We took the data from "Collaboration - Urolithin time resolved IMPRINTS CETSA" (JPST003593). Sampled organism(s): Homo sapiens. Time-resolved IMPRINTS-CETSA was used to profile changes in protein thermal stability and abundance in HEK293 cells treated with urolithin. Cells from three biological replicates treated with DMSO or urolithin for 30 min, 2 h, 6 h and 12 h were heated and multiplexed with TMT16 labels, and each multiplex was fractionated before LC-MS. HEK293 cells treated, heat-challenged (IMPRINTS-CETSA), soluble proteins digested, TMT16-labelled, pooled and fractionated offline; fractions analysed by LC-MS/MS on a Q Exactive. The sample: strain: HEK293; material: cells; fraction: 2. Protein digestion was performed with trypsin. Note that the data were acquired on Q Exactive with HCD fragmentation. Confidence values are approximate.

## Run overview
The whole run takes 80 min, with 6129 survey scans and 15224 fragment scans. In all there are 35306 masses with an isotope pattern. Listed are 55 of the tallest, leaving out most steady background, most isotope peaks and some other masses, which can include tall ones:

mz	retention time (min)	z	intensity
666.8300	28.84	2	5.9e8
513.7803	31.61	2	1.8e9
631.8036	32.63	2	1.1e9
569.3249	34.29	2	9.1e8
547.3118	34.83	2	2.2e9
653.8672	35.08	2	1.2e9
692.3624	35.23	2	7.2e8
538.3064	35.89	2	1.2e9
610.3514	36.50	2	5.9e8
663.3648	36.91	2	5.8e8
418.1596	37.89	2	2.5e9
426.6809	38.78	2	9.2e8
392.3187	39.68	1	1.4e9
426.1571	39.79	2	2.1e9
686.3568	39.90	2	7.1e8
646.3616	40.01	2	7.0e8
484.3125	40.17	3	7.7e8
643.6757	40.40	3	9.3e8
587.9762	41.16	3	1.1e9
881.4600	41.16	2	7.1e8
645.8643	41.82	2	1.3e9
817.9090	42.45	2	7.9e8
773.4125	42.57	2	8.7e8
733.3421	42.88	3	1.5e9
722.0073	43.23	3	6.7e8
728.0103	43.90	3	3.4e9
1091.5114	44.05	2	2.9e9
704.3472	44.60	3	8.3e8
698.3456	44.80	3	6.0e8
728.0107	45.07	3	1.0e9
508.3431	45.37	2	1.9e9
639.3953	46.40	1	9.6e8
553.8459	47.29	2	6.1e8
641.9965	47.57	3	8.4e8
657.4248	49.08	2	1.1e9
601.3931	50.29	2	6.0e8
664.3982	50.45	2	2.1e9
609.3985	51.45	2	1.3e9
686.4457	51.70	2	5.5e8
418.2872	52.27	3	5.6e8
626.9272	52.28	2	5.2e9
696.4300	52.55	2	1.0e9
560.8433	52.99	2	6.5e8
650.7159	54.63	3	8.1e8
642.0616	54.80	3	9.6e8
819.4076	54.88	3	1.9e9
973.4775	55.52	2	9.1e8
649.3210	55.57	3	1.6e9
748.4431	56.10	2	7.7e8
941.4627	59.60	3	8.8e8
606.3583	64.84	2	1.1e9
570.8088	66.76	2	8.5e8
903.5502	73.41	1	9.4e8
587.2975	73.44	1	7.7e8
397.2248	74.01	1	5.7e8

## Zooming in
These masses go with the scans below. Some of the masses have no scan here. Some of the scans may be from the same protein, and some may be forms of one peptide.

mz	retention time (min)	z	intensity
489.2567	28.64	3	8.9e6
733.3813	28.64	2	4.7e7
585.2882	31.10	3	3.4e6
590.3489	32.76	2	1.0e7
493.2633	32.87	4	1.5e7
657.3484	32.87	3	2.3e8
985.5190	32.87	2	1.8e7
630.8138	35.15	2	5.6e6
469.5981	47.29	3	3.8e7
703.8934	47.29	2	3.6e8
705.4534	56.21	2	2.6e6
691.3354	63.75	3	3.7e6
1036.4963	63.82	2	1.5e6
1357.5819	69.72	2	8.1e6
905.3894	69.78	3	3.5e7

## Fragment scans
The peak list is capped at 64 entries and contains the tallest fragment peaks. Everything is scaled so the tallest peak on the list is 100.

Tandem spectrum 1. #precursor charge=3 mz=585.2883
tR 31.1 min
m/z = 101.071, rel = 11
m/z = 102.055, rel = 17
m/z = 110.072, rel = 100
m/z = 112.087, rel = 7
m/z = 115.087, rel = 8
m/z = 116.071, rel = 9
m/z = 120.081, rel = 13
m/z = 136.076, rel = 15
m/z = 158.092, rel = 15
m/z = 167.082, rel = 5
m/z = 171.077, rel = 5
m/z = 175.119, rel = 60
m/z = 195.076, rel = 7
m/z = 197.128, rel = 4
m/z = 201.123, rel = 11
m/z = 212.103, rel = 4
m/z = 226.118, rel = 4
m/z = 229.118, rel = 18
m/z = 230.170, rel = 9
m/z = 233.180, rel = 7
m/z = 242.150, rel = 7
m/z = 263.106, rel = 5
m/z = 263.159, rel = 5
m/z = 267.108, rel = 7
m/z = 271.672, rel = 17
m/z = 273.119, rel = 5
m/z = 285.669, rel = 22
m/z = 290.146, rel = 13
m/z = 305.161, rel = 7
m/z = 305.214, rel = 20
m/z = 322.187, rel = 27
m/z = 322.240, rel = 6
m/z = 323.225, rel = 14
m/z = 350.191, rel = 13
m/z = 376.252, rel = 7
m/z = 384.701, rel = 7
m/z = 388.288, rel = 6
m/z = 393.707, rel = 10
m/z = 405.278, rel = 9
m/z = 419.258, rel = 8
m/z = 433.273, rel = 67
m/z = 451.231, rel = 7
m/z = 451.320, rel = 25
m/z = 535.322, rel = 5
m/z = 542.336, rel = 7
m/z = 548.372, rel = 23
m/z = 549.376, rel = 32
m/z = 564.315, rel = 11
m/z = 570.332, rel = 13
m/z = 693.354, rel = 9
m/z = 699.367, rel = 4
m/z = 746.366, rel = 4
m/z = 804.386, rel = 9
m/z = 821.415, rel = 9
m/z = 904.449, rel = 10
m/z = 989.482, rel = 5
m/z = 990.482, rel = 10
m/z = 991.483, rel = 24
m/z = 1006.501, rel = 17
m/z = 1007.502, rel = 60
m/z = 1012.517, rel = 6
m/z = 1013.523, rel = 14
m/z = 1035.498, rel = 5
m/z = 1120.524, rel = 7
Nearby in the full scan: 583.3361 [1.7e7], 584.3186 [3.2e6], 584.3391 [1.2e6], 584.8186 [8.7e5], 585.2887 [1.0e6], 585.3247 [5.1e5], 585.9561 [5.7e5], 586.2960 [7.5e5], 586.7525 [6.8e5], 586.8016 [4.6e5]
Best candidate: [TMTpro]-QHESM[Oxidation]QELEFR (very strong)
Source protein: Serine/threonine-protein kinase TAO1 (TAOK1, Q7L7X3)
Interpreted peaks: 101.071 Imm-Q | 102.055 Imm-E | 110.072 Imm-H | 112.087 Imm-R-NH3 | 120.081 Imm-F | 158.092 y1-NH3 | 175.119 y1 | 226.118 y3^2 | 267.108 HE internal | 285.669 b2^2 | 305.161 y2-NH3 | 305.214 cleaved tag | 322.187 y2 | 350.191 b3^2 | 384.701 b4-H2O^2 | 393.707 b4^2 | 405.278 a1 | 433.273 b1 | 451.231 y3 | 542.336 a2 | 564.315 y4 | 570.332 b2 | 693.354 y5 | 804.386 y6-NH3 | 821.415 y6 | 904.449 y7-CH4SO | 991.483 y8-CH4SO | 1120.524 y9-CH4SO

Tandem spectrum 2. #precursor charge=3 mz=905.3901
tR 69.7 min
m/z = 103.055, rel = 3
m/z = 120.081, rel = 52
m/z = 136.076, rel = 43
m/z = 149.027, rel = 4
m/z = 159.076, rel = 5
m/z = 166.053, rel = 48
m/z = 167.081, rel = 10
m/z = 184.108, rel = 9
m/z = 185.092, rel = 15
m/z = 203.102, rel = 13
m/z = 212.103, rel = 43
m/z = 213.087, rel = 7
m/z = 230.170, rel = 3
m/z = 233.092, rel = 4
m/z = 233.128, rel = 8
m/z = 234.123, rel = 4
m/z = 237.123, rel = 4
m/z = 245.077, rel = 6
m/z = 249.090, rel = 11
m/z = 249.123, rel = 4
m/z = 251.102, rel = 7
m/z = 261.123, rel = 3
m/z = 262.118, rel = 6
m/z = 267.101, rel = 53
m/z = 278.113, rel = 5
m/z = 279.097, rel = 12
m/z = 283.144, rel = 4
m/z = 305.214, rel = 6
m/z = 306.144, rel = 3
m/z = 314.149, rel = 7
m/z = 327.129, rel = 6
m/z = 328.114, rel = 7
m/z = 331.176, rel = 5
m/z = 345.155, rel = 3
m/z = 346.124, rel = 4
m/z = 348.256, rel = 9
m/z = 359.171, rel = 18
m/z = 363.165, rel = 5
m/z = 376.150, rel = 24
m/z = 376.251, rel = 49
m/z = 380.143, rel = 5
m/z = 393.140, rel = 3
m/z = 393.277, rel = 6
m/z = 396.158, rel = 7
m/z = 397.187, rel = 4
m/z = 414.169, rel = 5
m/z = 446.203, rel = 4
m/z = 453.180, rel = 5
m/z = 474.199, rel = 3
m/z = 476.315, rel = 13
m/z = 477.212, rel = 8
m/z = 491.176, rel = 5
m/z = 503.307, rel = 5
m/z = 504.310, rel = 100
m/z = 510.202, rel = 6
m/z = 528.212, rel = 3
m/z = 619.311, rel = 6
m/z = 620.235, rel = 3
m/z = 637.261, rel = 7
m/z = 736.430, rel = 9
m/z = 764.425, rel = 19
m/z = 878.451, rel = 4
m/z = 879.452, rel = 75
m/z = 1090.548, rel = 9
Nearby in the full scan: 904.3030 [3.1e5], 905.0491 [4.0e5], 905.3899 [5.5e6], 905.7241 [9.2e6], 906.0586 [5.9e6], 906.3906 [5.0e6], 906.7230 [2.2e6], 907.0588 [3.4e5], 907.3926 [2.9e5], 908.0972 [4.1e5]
Best candidate: [TMTpro]-AQPYDPNFYDETYDYGGFTM[Oxidation] (strong)
Source protein: Heterogeneous nuclear ribonucleoprotein K (HNRNPK, P61978)
Interpreted peaks: 120.081 Imm-F | 136.076 Imm-Y | 166.053 y1 | 184.108 PN-CO internal | 185.092 DP-CO internal | 203.102 y2-CH4SO | 212.103 PN internal | 213.087 DP internal | 233.128 PY-CO internal | 234.123 NF-CO internal | 245.077 DE internal | 249.090 y2-H2O | 249.123 FT internal | 251.102 YD-CO internal | 261.123 PY internal | 262.118 NF internal | 267.101 y2 | 278.113 YGG internal | 279.097 YD internal | 305.214 cleaved tag | 306.144 GFT internal | 327.129 DPN internal | 328.114 DET-H2O internal | 346.124 DET internal | 348.256 a1 | 359.171 PNF internal | 363.165 GGFT internal | 376.150 PYD internal | 376.251 b1 | 380.143 TYD internal | 393.140 DYGG internal | 396.158 y3-H2O | 414.169 y3 | 453.180 y4-H2O | 474.199 DPNF internal | 476.315 a2 | 504.310 b2 | 510.202 y5-H2O | 528.212 y5 | 637.261 PNFYD internal | 736.430 a4 | 764.425 b4 | 879.452 b5 | 1090.548 b7

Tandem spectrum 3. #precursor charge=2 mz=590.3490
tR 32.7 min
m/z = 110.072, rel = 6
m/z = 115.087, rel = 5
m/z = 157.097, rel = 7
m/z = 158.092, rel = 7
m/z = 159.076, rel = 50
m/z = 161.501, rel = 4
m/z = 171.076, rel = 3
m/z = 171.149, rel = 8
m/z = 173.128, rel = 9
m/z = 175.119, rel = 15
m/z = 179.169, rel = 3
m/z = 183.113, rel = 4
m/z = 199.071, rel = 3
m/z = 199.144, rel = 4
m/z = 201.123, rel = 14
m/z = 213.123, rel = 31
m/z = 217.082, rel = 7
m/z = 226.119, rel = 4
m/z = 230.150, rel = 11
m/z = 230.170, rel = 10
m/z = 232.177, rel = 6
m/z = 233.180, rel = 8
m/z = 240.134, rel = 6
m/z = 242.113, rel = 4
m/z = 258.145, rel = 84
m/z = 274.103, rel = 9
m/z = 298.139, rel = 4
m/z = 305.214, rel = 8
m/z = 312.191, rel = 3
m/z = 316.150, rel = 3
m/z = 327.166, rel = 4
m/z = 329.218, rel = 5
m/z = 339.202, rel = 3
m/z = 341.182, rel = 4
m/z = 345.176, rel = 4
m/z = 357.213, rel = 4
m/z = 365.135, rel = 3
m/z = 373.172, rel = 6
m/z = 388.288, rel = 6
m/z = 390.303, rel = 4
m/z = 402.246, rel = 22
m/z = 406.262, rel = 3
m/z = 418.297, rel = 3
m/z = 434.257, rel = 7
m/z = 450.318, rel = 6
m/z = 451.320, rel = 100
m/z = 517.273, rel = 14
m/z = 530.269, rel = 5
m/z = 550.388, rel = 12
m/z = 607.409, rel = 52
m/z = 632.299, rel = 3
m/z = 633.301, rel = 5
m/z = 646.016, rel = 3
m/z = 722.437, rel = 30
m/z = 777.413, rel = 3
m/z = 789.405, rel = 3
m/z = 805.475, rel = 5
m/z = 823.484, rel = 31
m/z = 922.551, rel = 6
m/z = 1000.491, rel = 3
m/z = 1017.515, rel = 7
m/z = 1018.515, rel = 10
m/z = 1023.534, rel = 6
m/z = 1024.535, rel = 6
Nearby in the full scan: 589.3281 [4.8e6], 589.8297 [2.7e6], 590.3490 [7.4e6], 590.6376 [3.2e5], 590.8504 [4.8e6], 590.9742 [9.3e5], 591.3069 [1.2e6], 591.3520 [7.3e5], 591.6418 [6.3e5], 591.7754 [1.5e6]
Best candidate: TGVVTDGVK[TMTpro] (very strong)
Source protein: Electron transfer flavoprotein subunit beta (ETFB, P38117)
Interpreted peaks: 157.097 GV internal | 159.076 b2 | 171.149 VV-CO internal | 173.128 VT-CO internal | 183.113 VT-H2O internal | 199.071 TD-H2O internal | 199.144 VV internal | 201.123 VT internal | 217.082 TD internal | 230.150 a3 | 240.134 b3-H2O | 258.145 b3 | 274.103 TDG internal | 298.139 VTD-H2O internal | 305.214 cleaved tag | 316.150 VTD internal | 329.218 a4 | 339.202 b4-H2O | 357.213 b4 | 373.172 VTDG internal | 451.320 y1 | 550.388 y2 | 607.409 y3 | 722.437 y4 | 805.475 y5-H2O | 823.484 y5 | 922.551 y6

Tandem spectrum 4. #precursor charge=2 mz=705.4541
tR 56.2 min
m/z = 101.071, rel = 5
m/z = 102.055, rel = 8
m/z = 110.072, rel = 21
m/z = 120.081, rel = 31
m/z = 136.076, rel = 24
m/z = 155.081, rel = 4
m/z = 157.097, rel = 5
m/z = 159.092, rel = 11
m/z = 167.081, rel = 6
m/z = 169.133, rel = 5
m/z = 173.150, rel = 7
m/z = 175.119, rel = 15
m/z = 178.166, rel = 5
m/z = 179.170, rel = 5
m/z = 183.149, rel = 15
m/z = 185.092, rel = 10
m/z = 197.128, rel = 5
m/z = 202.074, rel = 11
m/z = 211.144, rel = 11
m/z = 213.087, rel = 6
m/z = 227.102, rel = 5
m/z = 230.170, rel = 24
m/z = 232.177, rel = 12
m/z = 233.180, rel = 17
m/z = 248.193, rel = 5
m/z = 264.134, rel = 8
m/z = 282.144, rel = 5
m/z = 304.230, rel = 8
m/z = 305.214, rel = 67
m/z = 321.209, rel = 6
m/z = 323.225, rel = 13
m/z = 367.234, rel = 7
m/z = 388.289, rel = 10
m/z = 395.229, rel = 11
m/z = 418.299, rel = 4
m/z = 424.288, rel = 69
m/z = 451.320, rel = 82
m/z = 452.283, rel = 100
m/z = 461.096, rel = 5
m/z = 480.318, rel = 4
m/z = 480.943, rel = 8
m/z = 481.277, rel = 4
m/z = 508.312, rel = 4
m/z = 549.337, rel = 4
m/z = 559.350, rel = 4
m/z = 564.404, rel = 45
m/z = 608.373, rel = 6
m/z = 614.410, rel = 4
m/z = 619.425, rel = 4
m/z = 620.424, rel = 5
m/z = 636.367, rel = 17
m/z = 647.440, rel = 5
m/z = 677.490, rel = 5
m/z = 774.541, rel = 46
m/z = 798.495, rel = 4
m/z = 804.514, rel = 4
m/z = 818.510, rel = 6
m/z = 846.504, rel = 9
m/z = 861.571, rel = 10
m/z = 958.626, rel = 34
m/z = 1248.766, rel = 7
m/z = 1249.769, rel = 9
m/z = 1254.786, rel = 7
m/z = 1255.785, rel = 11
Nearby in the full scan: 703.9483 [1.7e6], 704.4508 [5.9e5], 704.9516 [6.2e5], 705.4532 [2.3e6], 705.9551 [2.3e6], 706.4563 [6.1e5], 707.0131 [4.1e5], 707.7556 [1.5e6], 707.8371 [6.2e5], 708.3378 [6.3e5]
Best candidate: [TMTpro]-FPSPILK[TMTpro] (very strong)
Source protein: Retinoblastoma-binding protein 5 (RBBP5, Q15291)
Interpreted peaks: 120.081 Imm-F | 157.097 PS-CO internal | 167.081 PS-H2O internal | 183.149 PI-CO internal | 185.092 PS internal | 211.144 PI internal | 264.134 PSP-H2O internal | 282.144 PSP internal | 305.214 cleaved tag | 395.229 PSPI internal | 424.288 a1 | 451.320 y1 | 452.283 b1 | 508.312 PSPIL internal | 549.337 b2 | 564.404 y2 | 608.373 a3 | 636.367 b3 | 677.490 y3 | 774.541 y4 | 818.510 a5 | 846.504 b5 | 861.571 y5 | 958.626 y6

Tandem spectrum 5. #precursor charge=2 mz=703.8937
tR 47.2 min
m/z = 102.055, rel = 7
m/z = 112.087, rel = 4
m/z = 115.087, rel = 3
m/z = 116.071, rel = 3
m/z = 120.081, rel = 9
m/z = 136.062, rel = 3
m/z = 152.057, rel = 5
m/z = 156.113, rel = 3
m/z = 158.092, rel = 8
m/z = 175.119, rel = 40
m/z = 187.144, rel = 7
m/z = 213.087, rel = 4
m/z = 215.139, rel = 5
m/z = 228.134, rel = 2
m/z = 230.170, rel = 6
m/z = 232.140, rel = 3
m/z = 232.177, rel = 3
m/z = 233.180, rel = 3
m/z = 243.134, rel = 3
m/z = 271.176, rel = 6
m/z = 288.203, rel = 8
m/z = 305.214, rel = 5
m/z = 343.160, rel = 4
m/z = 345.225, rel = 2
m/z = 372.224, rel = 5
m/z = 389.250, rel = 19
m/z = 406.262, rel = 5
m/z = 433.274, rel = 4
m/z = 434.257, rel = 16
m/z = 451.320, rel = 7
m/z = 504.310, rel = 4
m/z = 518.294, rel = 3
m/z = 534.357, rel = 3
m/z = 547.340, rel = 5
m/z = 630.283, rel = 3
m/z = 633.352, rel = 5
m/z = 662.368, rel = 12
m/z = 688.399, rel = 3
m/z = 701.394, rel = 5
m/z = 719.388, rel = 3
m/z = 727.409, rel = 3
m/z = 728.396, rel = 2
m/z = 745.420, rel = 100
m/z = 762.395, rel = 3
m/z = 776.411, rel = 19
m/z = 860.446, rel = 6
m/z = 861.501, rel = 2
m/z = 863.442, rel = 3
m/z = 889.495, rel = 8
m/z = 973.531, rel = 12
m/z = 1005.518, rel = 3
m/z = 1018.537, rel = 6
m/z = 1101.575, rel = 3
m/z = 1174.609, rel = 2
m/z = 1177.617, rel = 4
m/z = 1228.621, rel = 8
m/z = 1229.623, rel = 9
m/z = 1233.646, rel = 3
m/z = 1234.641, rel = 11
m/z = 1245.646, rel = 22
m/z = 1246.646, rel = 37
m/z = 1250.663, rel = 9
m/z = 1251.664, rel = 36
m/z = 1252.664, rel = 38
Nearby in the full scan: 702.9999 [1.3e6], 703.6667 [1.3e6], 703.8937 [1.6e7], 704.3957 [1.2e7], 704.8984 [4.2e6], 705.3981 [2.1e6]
Best candidate: [TMTpro]-EIDGGLETLR (very strong)
Source protein: Electron transfer flavoprotein subunit beta (ETFB, P38117)
Interpreted peaks: 102.055 Imm-E | 112.087 Imm-R-NH3 | 158.092 y1-NH3 | 175.119 y1 | 187.144 TL-CO internal | 215.139 TL internal | 228.134 GGL internal | 243.134 LE internal | 271.176 y2-NH3 | 288.203 y2 | 305.214 cleaved tag | 343.160 IDGG internal | 372.224 y3-NH3 | 389.250 y3 | 406.262 a1 | 434.257 b1 | 518.294 y4 | 547.340 b2 | 662.368 b3 | 688.399 y6 | 719.388 b4 | 727.409 y7-H2O | 728.396 y7-NH3 | 745.420 y7 | 776.411 b5 | 860.446 y8 | 861.501 a6 | 889.495 b6 | 973.531 y9 | 1018.537 b7 | 1101.575 b8-H2O

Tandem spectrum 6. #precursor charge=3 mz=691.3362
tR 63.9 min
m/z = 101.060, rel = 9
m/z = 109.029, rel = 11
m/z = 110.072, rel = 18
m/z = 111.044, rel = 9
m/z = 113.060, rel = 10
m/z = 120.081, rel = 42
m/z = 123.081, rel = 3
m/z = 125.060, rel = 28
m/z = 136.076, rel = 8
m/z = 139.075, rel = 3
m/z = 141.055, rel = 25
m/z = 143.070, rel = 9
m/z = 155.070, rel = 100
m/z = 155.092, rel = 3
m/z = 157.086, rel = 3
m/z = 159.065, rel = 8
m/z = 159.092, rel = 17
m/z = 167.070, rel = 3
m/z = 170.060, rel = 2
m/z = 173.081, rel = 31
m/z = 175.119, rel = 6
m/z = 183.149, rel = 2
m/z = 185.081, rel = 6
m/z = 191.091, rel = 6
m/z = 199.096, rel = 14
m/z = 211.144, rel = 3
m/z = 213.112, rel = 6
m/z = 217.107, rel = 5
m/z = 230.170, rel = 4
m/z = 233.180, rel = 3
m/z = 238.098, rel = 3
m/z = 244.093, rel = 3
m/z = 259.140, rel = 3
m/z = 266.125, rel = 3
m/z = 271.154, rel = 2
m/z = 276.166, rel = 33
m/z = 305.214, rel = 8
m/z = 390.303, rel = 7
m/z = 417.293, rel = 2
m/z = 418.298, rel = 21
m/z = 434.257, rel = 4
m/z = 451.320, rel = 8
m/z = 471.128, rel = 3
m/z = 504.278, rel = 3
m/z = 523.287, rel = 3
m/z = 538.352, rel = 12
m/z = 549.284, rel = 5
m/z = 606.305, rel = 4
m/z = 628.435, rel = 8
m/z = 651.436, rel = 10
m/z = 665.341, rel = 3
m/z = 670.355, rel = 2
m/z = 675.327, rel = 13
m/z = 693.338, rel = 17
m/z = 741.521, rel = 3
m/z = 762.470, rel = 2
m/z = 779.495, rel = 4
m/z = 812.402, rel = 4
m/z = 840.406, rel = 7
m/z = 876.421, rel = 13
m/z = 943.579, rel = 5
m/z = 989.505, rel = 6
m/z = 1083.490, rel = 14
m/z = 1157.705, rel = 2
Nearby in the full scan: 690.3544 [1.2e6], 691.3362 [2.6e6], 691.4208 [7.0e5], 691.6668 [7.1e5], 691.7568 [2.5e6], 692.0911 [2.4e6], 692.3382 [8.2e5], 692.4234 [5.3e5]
Best candidate: [TMTpro]-EDGSFAGDIWGEIDTR (very strong)
Source protein: Geranylgeranyl transferase type-2 subunit beta (RABGGTB, P53611)
Interpreted peaks: 120.081 Imm-F | 159.092 Imm-W | 175.119 y1 | 244.093 AGD internal | 259.140 y2-NH3 | 276.166 y2 | 305.214 cleaved tag | 434.257 b1 | 504.278 y4 | 549.284 b2 | 606.305 b3 | 665.341 a4 | 675.327 b4-H2O | 693.338 b4 | 840.406 b5 | 876.421 y7 | 989.505 y8 | 1083.490 b8

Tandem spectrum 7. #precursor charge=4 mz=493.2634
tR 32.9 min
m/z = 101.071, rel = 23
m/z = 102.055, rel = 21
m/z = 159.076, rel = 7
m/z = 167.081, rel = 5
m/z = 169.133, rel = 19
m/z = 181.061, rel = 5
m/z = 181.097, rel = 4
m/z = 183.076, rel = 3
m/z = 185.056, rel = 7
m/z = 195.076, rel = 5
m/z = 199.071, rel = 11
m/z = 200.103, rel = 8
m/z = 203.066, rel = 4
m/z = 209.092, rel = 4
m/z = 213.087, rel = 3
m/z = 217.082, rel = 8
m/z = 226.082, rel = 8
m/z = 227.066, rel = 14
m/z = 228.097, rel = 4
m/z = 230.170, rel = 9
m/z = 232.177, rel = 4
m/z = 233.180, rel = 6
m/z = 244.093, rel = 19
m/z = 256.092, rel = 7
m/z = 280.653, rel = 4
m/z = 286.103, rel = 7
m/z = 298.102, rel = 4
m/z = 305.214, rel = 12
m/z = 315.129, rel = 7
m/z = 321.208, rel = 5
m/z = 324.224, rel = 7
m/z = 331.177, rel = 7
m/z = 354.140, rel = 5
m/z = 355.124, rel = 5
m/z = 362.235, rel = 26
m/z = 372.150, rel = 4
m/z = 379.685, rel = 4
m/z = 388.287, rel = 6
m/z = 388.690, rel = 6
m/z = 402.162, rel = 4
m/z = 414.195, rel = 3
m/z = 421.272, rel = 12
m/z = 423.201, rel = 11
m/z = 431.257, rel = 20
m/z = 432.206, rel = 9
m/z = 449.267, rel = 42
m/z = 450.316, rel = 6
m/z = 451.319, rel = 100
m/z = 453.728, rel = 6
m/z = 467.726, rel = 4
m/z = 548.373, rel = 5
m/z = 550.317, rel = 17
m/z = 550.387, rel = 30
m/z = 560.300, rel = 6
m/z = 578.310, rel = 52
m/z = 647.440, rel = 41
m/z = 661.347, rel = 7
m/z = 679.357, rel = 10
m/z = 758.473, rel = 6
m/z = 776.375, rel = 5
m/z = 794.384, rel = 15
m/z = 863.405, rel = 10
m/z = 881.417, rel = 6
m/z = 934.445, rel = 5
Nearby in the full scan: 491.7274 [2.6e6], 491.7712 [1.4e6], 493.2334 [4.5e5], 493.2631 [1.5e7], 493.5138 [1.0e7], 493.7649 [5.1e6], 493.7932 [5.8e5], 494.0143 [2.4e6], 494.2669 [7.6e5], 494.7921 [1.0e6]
Best candidate: [TMTpro]-GSETDSAQDQPVK[TMTpro] (very strong)
Source protein: Glycylpeptide N-tetradecanoyltransferase 1 (NMT1, P30419)
Interpreted peaks: 101.071 Imm-Q | 102.055 Imm-E | 159.076 SA internal | 185.056 DS-H2O internal | 199.071 SE-H2O internal | 200.103 AQ internal | 203.066 DS internal | 217.082 SE internal | 244.093 QD internal | 305.214 cleaved tag | 315.129 AQD internal | 324.224 y3^2 | 362.235 b1 | 372.150 QDQ internal | 402.162 DSAQ internal | 421.272 a2 | 431.257 b2-H2O | 449.267 b2 | 451.319 y1 | 550.317 a3 | 550.387 y2 | 560.300 b3-H2O | 578.310 b3 | 647.440 y3 | 661.347 b4-H2O | 679.357 b4 | 758.473 y4-NH3 | 776.375 b5-H2O | 794.384 b5 | 863.405 b6-H2O | 881.417 b6 | 934.445 b7-H2O

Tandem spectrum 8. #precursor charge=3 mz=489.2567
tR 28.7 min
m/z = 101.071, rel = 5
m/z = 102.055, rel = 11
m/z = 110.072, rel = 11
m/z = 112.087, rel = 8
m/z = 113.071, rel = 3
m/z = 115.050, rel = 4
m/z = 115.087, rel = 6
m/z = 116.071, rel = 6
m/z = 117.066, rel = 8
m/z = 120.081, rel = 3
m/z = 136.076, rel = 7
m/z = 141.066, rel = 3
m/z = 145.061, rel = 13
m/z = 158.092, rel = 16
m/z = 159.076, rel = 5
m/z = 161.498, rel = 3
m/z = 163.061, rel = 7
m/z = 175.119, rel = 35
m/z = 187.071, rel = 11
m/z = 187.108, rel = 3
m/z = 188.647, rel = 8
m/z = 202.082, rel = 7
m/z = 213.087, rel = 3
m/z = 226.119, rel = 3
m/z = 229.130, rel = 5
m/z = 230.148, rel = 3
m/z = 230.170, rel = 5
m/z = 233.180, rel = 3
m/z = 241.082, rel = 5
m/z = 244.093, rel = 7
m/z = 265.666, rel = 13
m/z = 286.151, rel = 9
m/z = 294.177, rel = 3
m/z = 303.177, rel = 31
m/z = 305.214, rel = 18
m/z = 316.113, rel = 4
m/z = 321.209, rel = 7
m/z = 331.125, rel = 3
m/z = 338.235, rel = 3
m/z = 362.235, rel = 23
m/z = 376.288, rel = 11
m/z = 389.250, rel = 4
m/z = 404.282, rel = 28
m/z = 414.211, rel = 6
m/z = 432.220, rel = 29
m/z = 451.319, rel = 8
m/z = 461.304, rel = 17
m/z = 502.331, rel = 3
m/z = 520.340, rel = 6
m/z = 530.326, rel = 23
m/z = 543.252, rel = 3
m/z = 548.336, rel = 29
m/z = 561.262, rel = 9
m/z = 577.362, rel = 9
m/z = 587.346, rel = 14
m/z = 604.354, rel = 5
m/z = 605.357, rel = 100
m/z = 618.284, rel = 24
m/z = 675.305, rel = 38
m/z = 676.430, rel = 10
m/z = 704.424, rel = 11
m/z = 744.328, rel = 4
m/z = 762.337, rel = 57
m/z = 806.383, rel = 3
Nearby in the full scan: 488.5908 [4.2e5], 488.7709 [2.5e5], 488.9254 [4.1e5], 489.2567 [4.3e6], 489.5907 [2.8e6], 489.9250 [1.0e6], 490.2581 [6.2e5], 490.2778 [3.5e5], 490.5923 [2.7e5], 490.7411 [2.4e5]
Best candidate: [TMTpro]-VGSGVSGGEEGAR (very strong)
Source protein: 6-phosphogluconate dehydrogenase, decarboxylating (PGD, P52209)
Interpreted peaks: 102.055 Imm-E | 112.087 Imm-R-NH3 | 115.050 GG internal | 117.066 GS-CO internal | 145.061 GS internal | 158.092 y1-NH3 | 159.076 GE-CO internal | 175.119 y1 | 187.071 GE internal | 187.108 VS internal | 202.082 GSG internal | 229.130 y2-NH3 | 244.093 GGE internal | 286.151 y3-NH3 | 303.177 y3 | 305.214 cleaved tag | 316.113 GEE internal | 331.125 SGGE internal | 376.288 a1 | 404.282 b1 | 414.211 y4-H2O | 432.220 y4 | 461.304 b2 | 520.340 a3 | 530.326 b3-H2O | 543.252 y5-H2O | 548.336 b3 | 561.262 y5 | 577.362 a4 | 587.346 b4-H2O | 605.357 b4 | 618.284 y6 | 675.305 y7 | 676.430 a5 | 704.424 b5 | 744.328 y8-H2O | 762.337 y8

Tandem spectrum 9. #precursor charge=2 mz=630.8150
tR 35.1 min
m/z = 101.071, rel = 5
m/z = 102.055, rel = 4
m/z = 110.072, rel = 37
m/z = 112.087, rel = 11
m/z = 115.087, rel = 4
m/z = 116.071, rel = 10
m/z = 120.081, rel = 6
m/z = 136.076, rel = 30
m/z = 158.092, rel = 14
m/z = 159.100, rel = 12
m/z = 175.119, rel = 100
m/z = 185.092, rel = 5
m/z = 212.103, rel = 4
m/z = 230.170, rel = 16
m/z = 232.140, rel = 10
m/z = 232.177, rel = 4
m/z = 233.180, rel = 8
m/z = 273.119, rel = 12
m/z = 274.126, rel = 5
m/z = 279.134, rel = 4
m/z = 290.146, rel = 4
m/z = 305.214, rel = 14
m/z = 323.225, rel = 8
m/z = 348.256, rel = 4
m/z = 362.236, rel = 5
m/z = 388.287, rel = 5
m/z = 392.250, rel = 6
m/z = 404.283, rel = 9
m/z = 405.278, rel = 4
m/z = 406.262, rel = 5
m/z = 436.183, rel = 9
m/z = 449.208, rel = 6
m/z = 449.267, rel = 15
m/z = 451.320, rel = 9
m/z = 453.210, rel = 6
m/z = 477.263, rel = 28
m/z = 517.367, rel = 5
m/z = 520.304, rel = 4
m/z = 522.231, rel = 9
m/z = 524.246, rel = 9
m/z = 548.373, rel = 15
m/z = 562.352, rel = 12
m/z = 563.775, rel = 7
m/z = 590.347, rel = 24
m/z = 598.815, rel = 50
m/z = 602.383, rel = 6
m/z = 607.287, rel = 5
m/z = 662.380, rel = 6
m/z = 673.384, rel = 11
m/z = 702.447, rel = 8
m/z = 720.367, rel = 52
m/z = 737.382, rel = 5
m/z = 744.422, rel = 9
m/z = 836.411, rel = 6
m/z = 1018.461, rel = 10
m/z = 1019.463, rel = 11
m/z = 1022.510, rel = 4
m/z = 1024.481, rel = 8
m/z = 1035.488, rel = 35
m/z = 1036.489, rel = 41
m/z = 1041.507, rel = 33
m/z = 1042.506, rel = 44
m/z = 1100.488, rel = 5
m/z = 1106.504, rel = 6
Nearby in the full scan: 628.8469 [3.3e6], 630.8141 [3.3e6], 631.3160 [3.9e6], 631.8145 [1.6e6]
Best candidate: [TMTpro]-GDLM[Oxidation]AYDR (very strong)
Source protein: Heterogeneous nuclear ribonucleoprotein K (HNRNPK, P61978)
Interpreted peaks: 112.087 Imm-R-NH3 | 136.076 Imm-Y | 158.092 y1-NH3 | 175.119 y1 | 273.119 y2-NH3 | 290.146 y2 | 305.214 cleaved tag | 362.236 b1 | 436.183 y3-NH3 | 449.267 a2 | 453.210 y3 | 477.263 b2 | 524.246 y4 | 562.352 a3 | 590.347 b3 | 598.815 precursor-CH4SO^2 | 607.287 y5-CH4SO | 673.384 b4-CH4SO | 720.367 y6-CH4SO | 737.382 b4 | 744.422 b5-CH4SO | 1022.510 b7-CH4SO

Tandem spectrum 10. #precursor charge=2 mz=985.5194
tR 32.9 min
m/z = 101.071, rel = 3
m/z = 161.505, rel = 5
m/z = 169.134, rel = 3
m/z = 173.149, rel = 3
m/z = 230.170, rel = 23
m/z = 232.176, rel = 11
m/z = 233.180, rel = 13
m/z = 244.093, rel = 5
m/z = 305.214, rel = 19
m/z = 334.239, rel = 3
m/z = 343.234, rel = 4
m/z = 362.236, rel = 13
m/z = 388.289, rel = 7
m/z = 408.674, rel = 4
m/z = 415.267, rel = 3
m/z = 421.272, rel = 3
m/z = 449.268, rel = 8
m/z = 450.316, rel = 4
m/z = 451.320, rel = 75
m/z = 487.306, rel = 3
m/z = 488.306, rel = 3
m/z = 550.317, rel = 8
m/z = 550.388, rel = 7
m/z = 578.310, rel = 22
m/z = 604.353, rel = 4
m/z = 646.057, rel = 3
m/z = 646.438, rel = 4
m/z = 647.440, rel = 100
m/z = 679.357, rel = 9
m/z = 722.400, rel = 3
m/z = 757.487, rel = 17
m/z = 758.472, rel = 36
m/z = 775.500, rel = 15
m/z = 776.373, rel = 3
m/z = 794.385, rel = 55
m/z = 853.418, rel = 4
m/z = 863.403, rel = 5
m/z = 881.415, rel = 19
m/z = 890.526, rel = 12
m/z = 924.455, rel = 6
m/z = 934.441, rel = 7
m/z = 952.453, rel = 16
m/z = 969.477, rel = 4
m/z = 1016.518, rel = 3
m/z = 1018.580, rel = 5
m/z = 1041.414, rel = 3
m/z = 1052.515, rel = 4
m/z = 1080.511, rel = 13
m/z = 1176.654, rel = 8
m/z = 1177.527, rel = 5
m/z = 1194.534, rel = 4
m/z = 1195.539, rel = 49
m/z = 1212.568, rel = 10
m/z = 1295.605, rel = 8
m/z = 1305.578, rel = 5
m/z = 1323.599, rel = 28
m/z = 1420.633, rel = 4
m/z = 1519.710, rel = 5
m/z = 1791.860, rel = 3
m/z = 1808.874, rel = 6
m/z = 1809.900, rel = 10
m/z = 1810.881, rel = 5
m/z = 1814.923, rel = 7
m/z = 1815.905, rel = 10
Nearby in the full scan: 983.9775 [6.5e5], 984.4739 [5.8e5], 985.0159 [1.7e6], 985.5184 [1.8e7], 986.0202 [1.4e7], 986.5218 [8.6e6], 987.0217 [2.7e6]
Same neutral mass as scan 7, in a different charge state and at about the same time. Recurring here: scan 7's b2, b3, b4, b5, b6, y1, y2 and y3.
Best candidate: [TMTpro]-GSETDSAQDQPVK[TMTpro] (very strong)
Source protein: Glycylpeptide N-tetradecanoyltransferase 1 (NMT1, P30419)
Interpreted peaks: 101.071 Imm-Q | 244.093 QD internal | 305.214 cleaved tag | 334.239 a1 | 362.236 b1 | 421.272 a2 | 449.268 b2 | 451.320 y1 | 550.317 a3 | 550.388 y2 | 578.310 b3 | 647.440 y3 | 679.357 b4 | 757.487 y4-H2O | 758.472 y4-NH3 | 775.500 y4 | 776.373 b5-H2O | 794.385 b5 | 853.418 a6 | 863.403 b6-H2O | 881.415 b6 | 890.526 y5 | 924.455 a7 | 934.441 b7-H2O | 952.453 b7 | 1018.580 y6 | 1052.515 a8 | 1080.511 b8 | 1176.654 y8 | 1177.527 b9-H2O | 1195.539 b9 | 1295.605 a10 | 1305.578 b10-H2O | 1323.599 b10 | 1519.710 b12

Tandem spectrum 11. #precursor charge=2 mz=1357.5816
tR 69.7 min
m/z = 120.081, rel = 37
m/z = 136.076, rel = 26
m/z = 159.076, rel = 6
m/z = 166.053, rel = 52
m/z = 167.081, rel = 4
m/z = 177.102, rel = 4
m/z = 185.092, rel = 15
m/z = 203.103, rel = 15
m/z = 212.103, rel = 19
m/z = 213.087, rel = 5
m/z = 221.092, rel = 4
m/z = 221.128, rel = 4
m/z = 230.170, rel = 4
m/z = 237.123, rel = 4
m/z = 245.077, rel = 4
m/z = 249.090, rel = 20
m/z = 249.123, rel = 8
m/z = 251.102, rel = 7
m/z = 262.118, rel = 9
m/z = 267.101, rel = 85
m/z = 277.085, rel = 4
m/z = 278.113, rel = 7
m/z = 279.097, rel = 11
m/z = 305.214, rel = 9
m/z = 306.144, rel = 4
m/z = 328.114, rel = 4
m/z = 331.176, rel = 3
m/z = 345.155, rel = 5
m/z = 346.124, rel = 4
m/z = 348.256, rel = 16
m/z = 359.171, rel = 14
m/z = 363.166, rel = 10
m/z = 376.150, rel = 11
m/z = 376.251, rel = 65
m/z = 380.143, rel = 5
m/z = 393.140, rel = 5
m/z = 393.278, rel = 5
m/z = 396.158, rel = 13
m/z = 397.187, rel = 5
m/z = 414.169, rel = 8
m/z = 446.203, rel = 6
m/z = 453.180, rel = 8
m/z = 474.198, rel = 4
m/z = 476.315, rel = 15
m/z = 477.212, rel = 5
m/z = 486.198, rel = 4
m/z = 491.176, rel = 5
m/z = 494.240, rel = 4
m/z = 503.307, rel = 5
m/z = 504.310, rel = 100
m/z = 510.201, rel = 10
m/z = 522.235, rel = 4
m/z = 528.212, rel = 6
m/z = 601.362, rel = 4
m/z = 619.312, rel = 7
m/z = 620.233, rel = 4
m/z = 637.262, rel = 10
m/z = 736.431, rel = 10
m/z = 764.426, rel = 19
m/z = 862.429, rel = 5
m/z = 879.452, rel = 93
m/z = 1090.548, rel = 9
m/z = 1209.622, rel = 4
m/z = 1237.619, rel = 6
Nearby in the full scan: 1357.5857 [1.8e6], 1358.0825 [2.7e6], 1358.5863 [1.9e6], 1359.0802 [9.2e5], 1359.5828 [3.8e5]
Same neutral mass as scan 2, in a different charge state and at about the same time. Recurring here: that scan's b2, b4, b5, b7, y1, y2, y3 and y5.
Best candidate: [TMTpro]-AQPYDPNFYDETYDYGGFTM[Oxidation] (very strong)
Source protein: Heterogeneous nuclear ribonucleoprotein K (HNRNPK, P61978)
Interpreted peaks: 120.081 Imm-F | 136.076 Imm-Y | 166.053 y1 | 185.092 DP-CO internal | 203.103 y2-CH4SO | 212.103 PN internal | 213.087 DP internal | 221.092 YG internal | 221.128 FT-CO internal | 245.077 DE internal | 249.090 y2-H2O | 249.123 FT internal | 251.102 YD-CO internal | 262.118 NF internal | 267.101 y2 | 278.113 YGG internal | 279.097 YD internal | 305.214 cleaved tag | 306.144 GFT internal | 328.114 DET-H2O internal | 346.124 DET internal | 348.256 a1 | 359.171 PNF internal | 363.166 GGFT internal | 376.150 PYD internal | 376.251 b1 | 380.143 TYD internal | 393.140 DYGG internal | 396.158 y3-H2O | 414.169 y3 | 453.180 y4-H2O | 474.198 DPNF internal | 476.315 a2 | 504.310 b2 | 510.201 y5-H2O | 522.235 PNFY internal | 528.212 y5 | 601.362 b3 | 637.262 PNFYD internal | 736.431 a4 | 764.426 b4 | 862.429 b5-NH3 | 879.452 b5 | 1090.548 b7 | 1209.622 a8 | 1237.619 b8

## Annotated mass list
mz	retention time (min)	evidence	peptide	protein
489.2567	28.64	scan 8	[TMTpro]-VGSGVSGGEEGAR	PGD
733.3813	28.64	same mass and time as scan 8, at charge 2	[TMTpro]-VGSGVSGGEEGAR	PGD
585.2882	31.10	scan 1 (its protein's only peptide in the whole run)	[TMTpro]-QHESM[Oxidation]QELEFR	TAOK1 (rests on one peptide)
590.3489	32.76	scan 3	TGVVTDGVK[TMTpro]	ETFB
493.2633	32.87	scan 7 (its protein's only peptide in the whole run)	[TMTpro]-GSETDSAQDQPVK[TMTpro]	NMT1 (rests on one peptide)
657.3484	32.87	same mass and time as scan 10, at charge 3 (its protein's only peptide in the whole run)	[TMTpro]-GSETDSAQDQPVK[TMTpro]	NMT1 (rests on one peptide)
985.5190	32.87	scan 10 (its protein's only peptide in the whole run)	[TMTpro]-GSETDSAQDQPVK[TMTpro]	NMT1 (rests on one peptide)
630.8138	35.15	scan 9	[TMTpro]-GDLM[Oxidation]AYDR	HNRNPK
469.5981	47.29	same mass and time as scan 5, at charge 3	[TMTpro]-EIDGGLETLR	ETFB
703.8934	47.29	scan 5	[TMTpro]-EIDGGLETLR	ETFB
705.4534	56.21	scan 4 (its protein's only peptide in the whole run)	[TMTpro]-FPSPILK[TMTpro]	RBBP5 (rests on one peptide)
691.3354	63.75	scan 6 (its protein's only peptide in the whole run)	[TMTpro]-EDGSFAGDIWGEIDTR	RABGGTB (rests on one peptide)
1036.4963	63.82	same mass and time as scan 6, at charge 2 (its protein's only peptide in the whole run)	[TMTpro]-EDGSFAGDIWGEIDTR	RABGGTB (rests on one peptide)
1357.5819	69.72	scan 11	[TMTpro]-AQPYDPNFYDETYDYGGFTM[Oxidation]	HNRNPK
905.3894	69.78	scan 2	[TMTpro]-AQPYDPNFYDETYDYGGFTM[Oxidation]	HNRNPK

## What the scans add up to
- Scans 2, 9 and 11: 2 peptides of Heterogeneous nuclear ribonucleoprotein K (HNRNPK, P61978). These scans cover residues 222-241 and 318-325 of its 463 residues.
- Scans 3 and 5: 2 peptides of Electron transfer flavoprotein subunit beta (ETFB, P38117). These scans cover residues 27-35 and 165-174 of its 255 residues.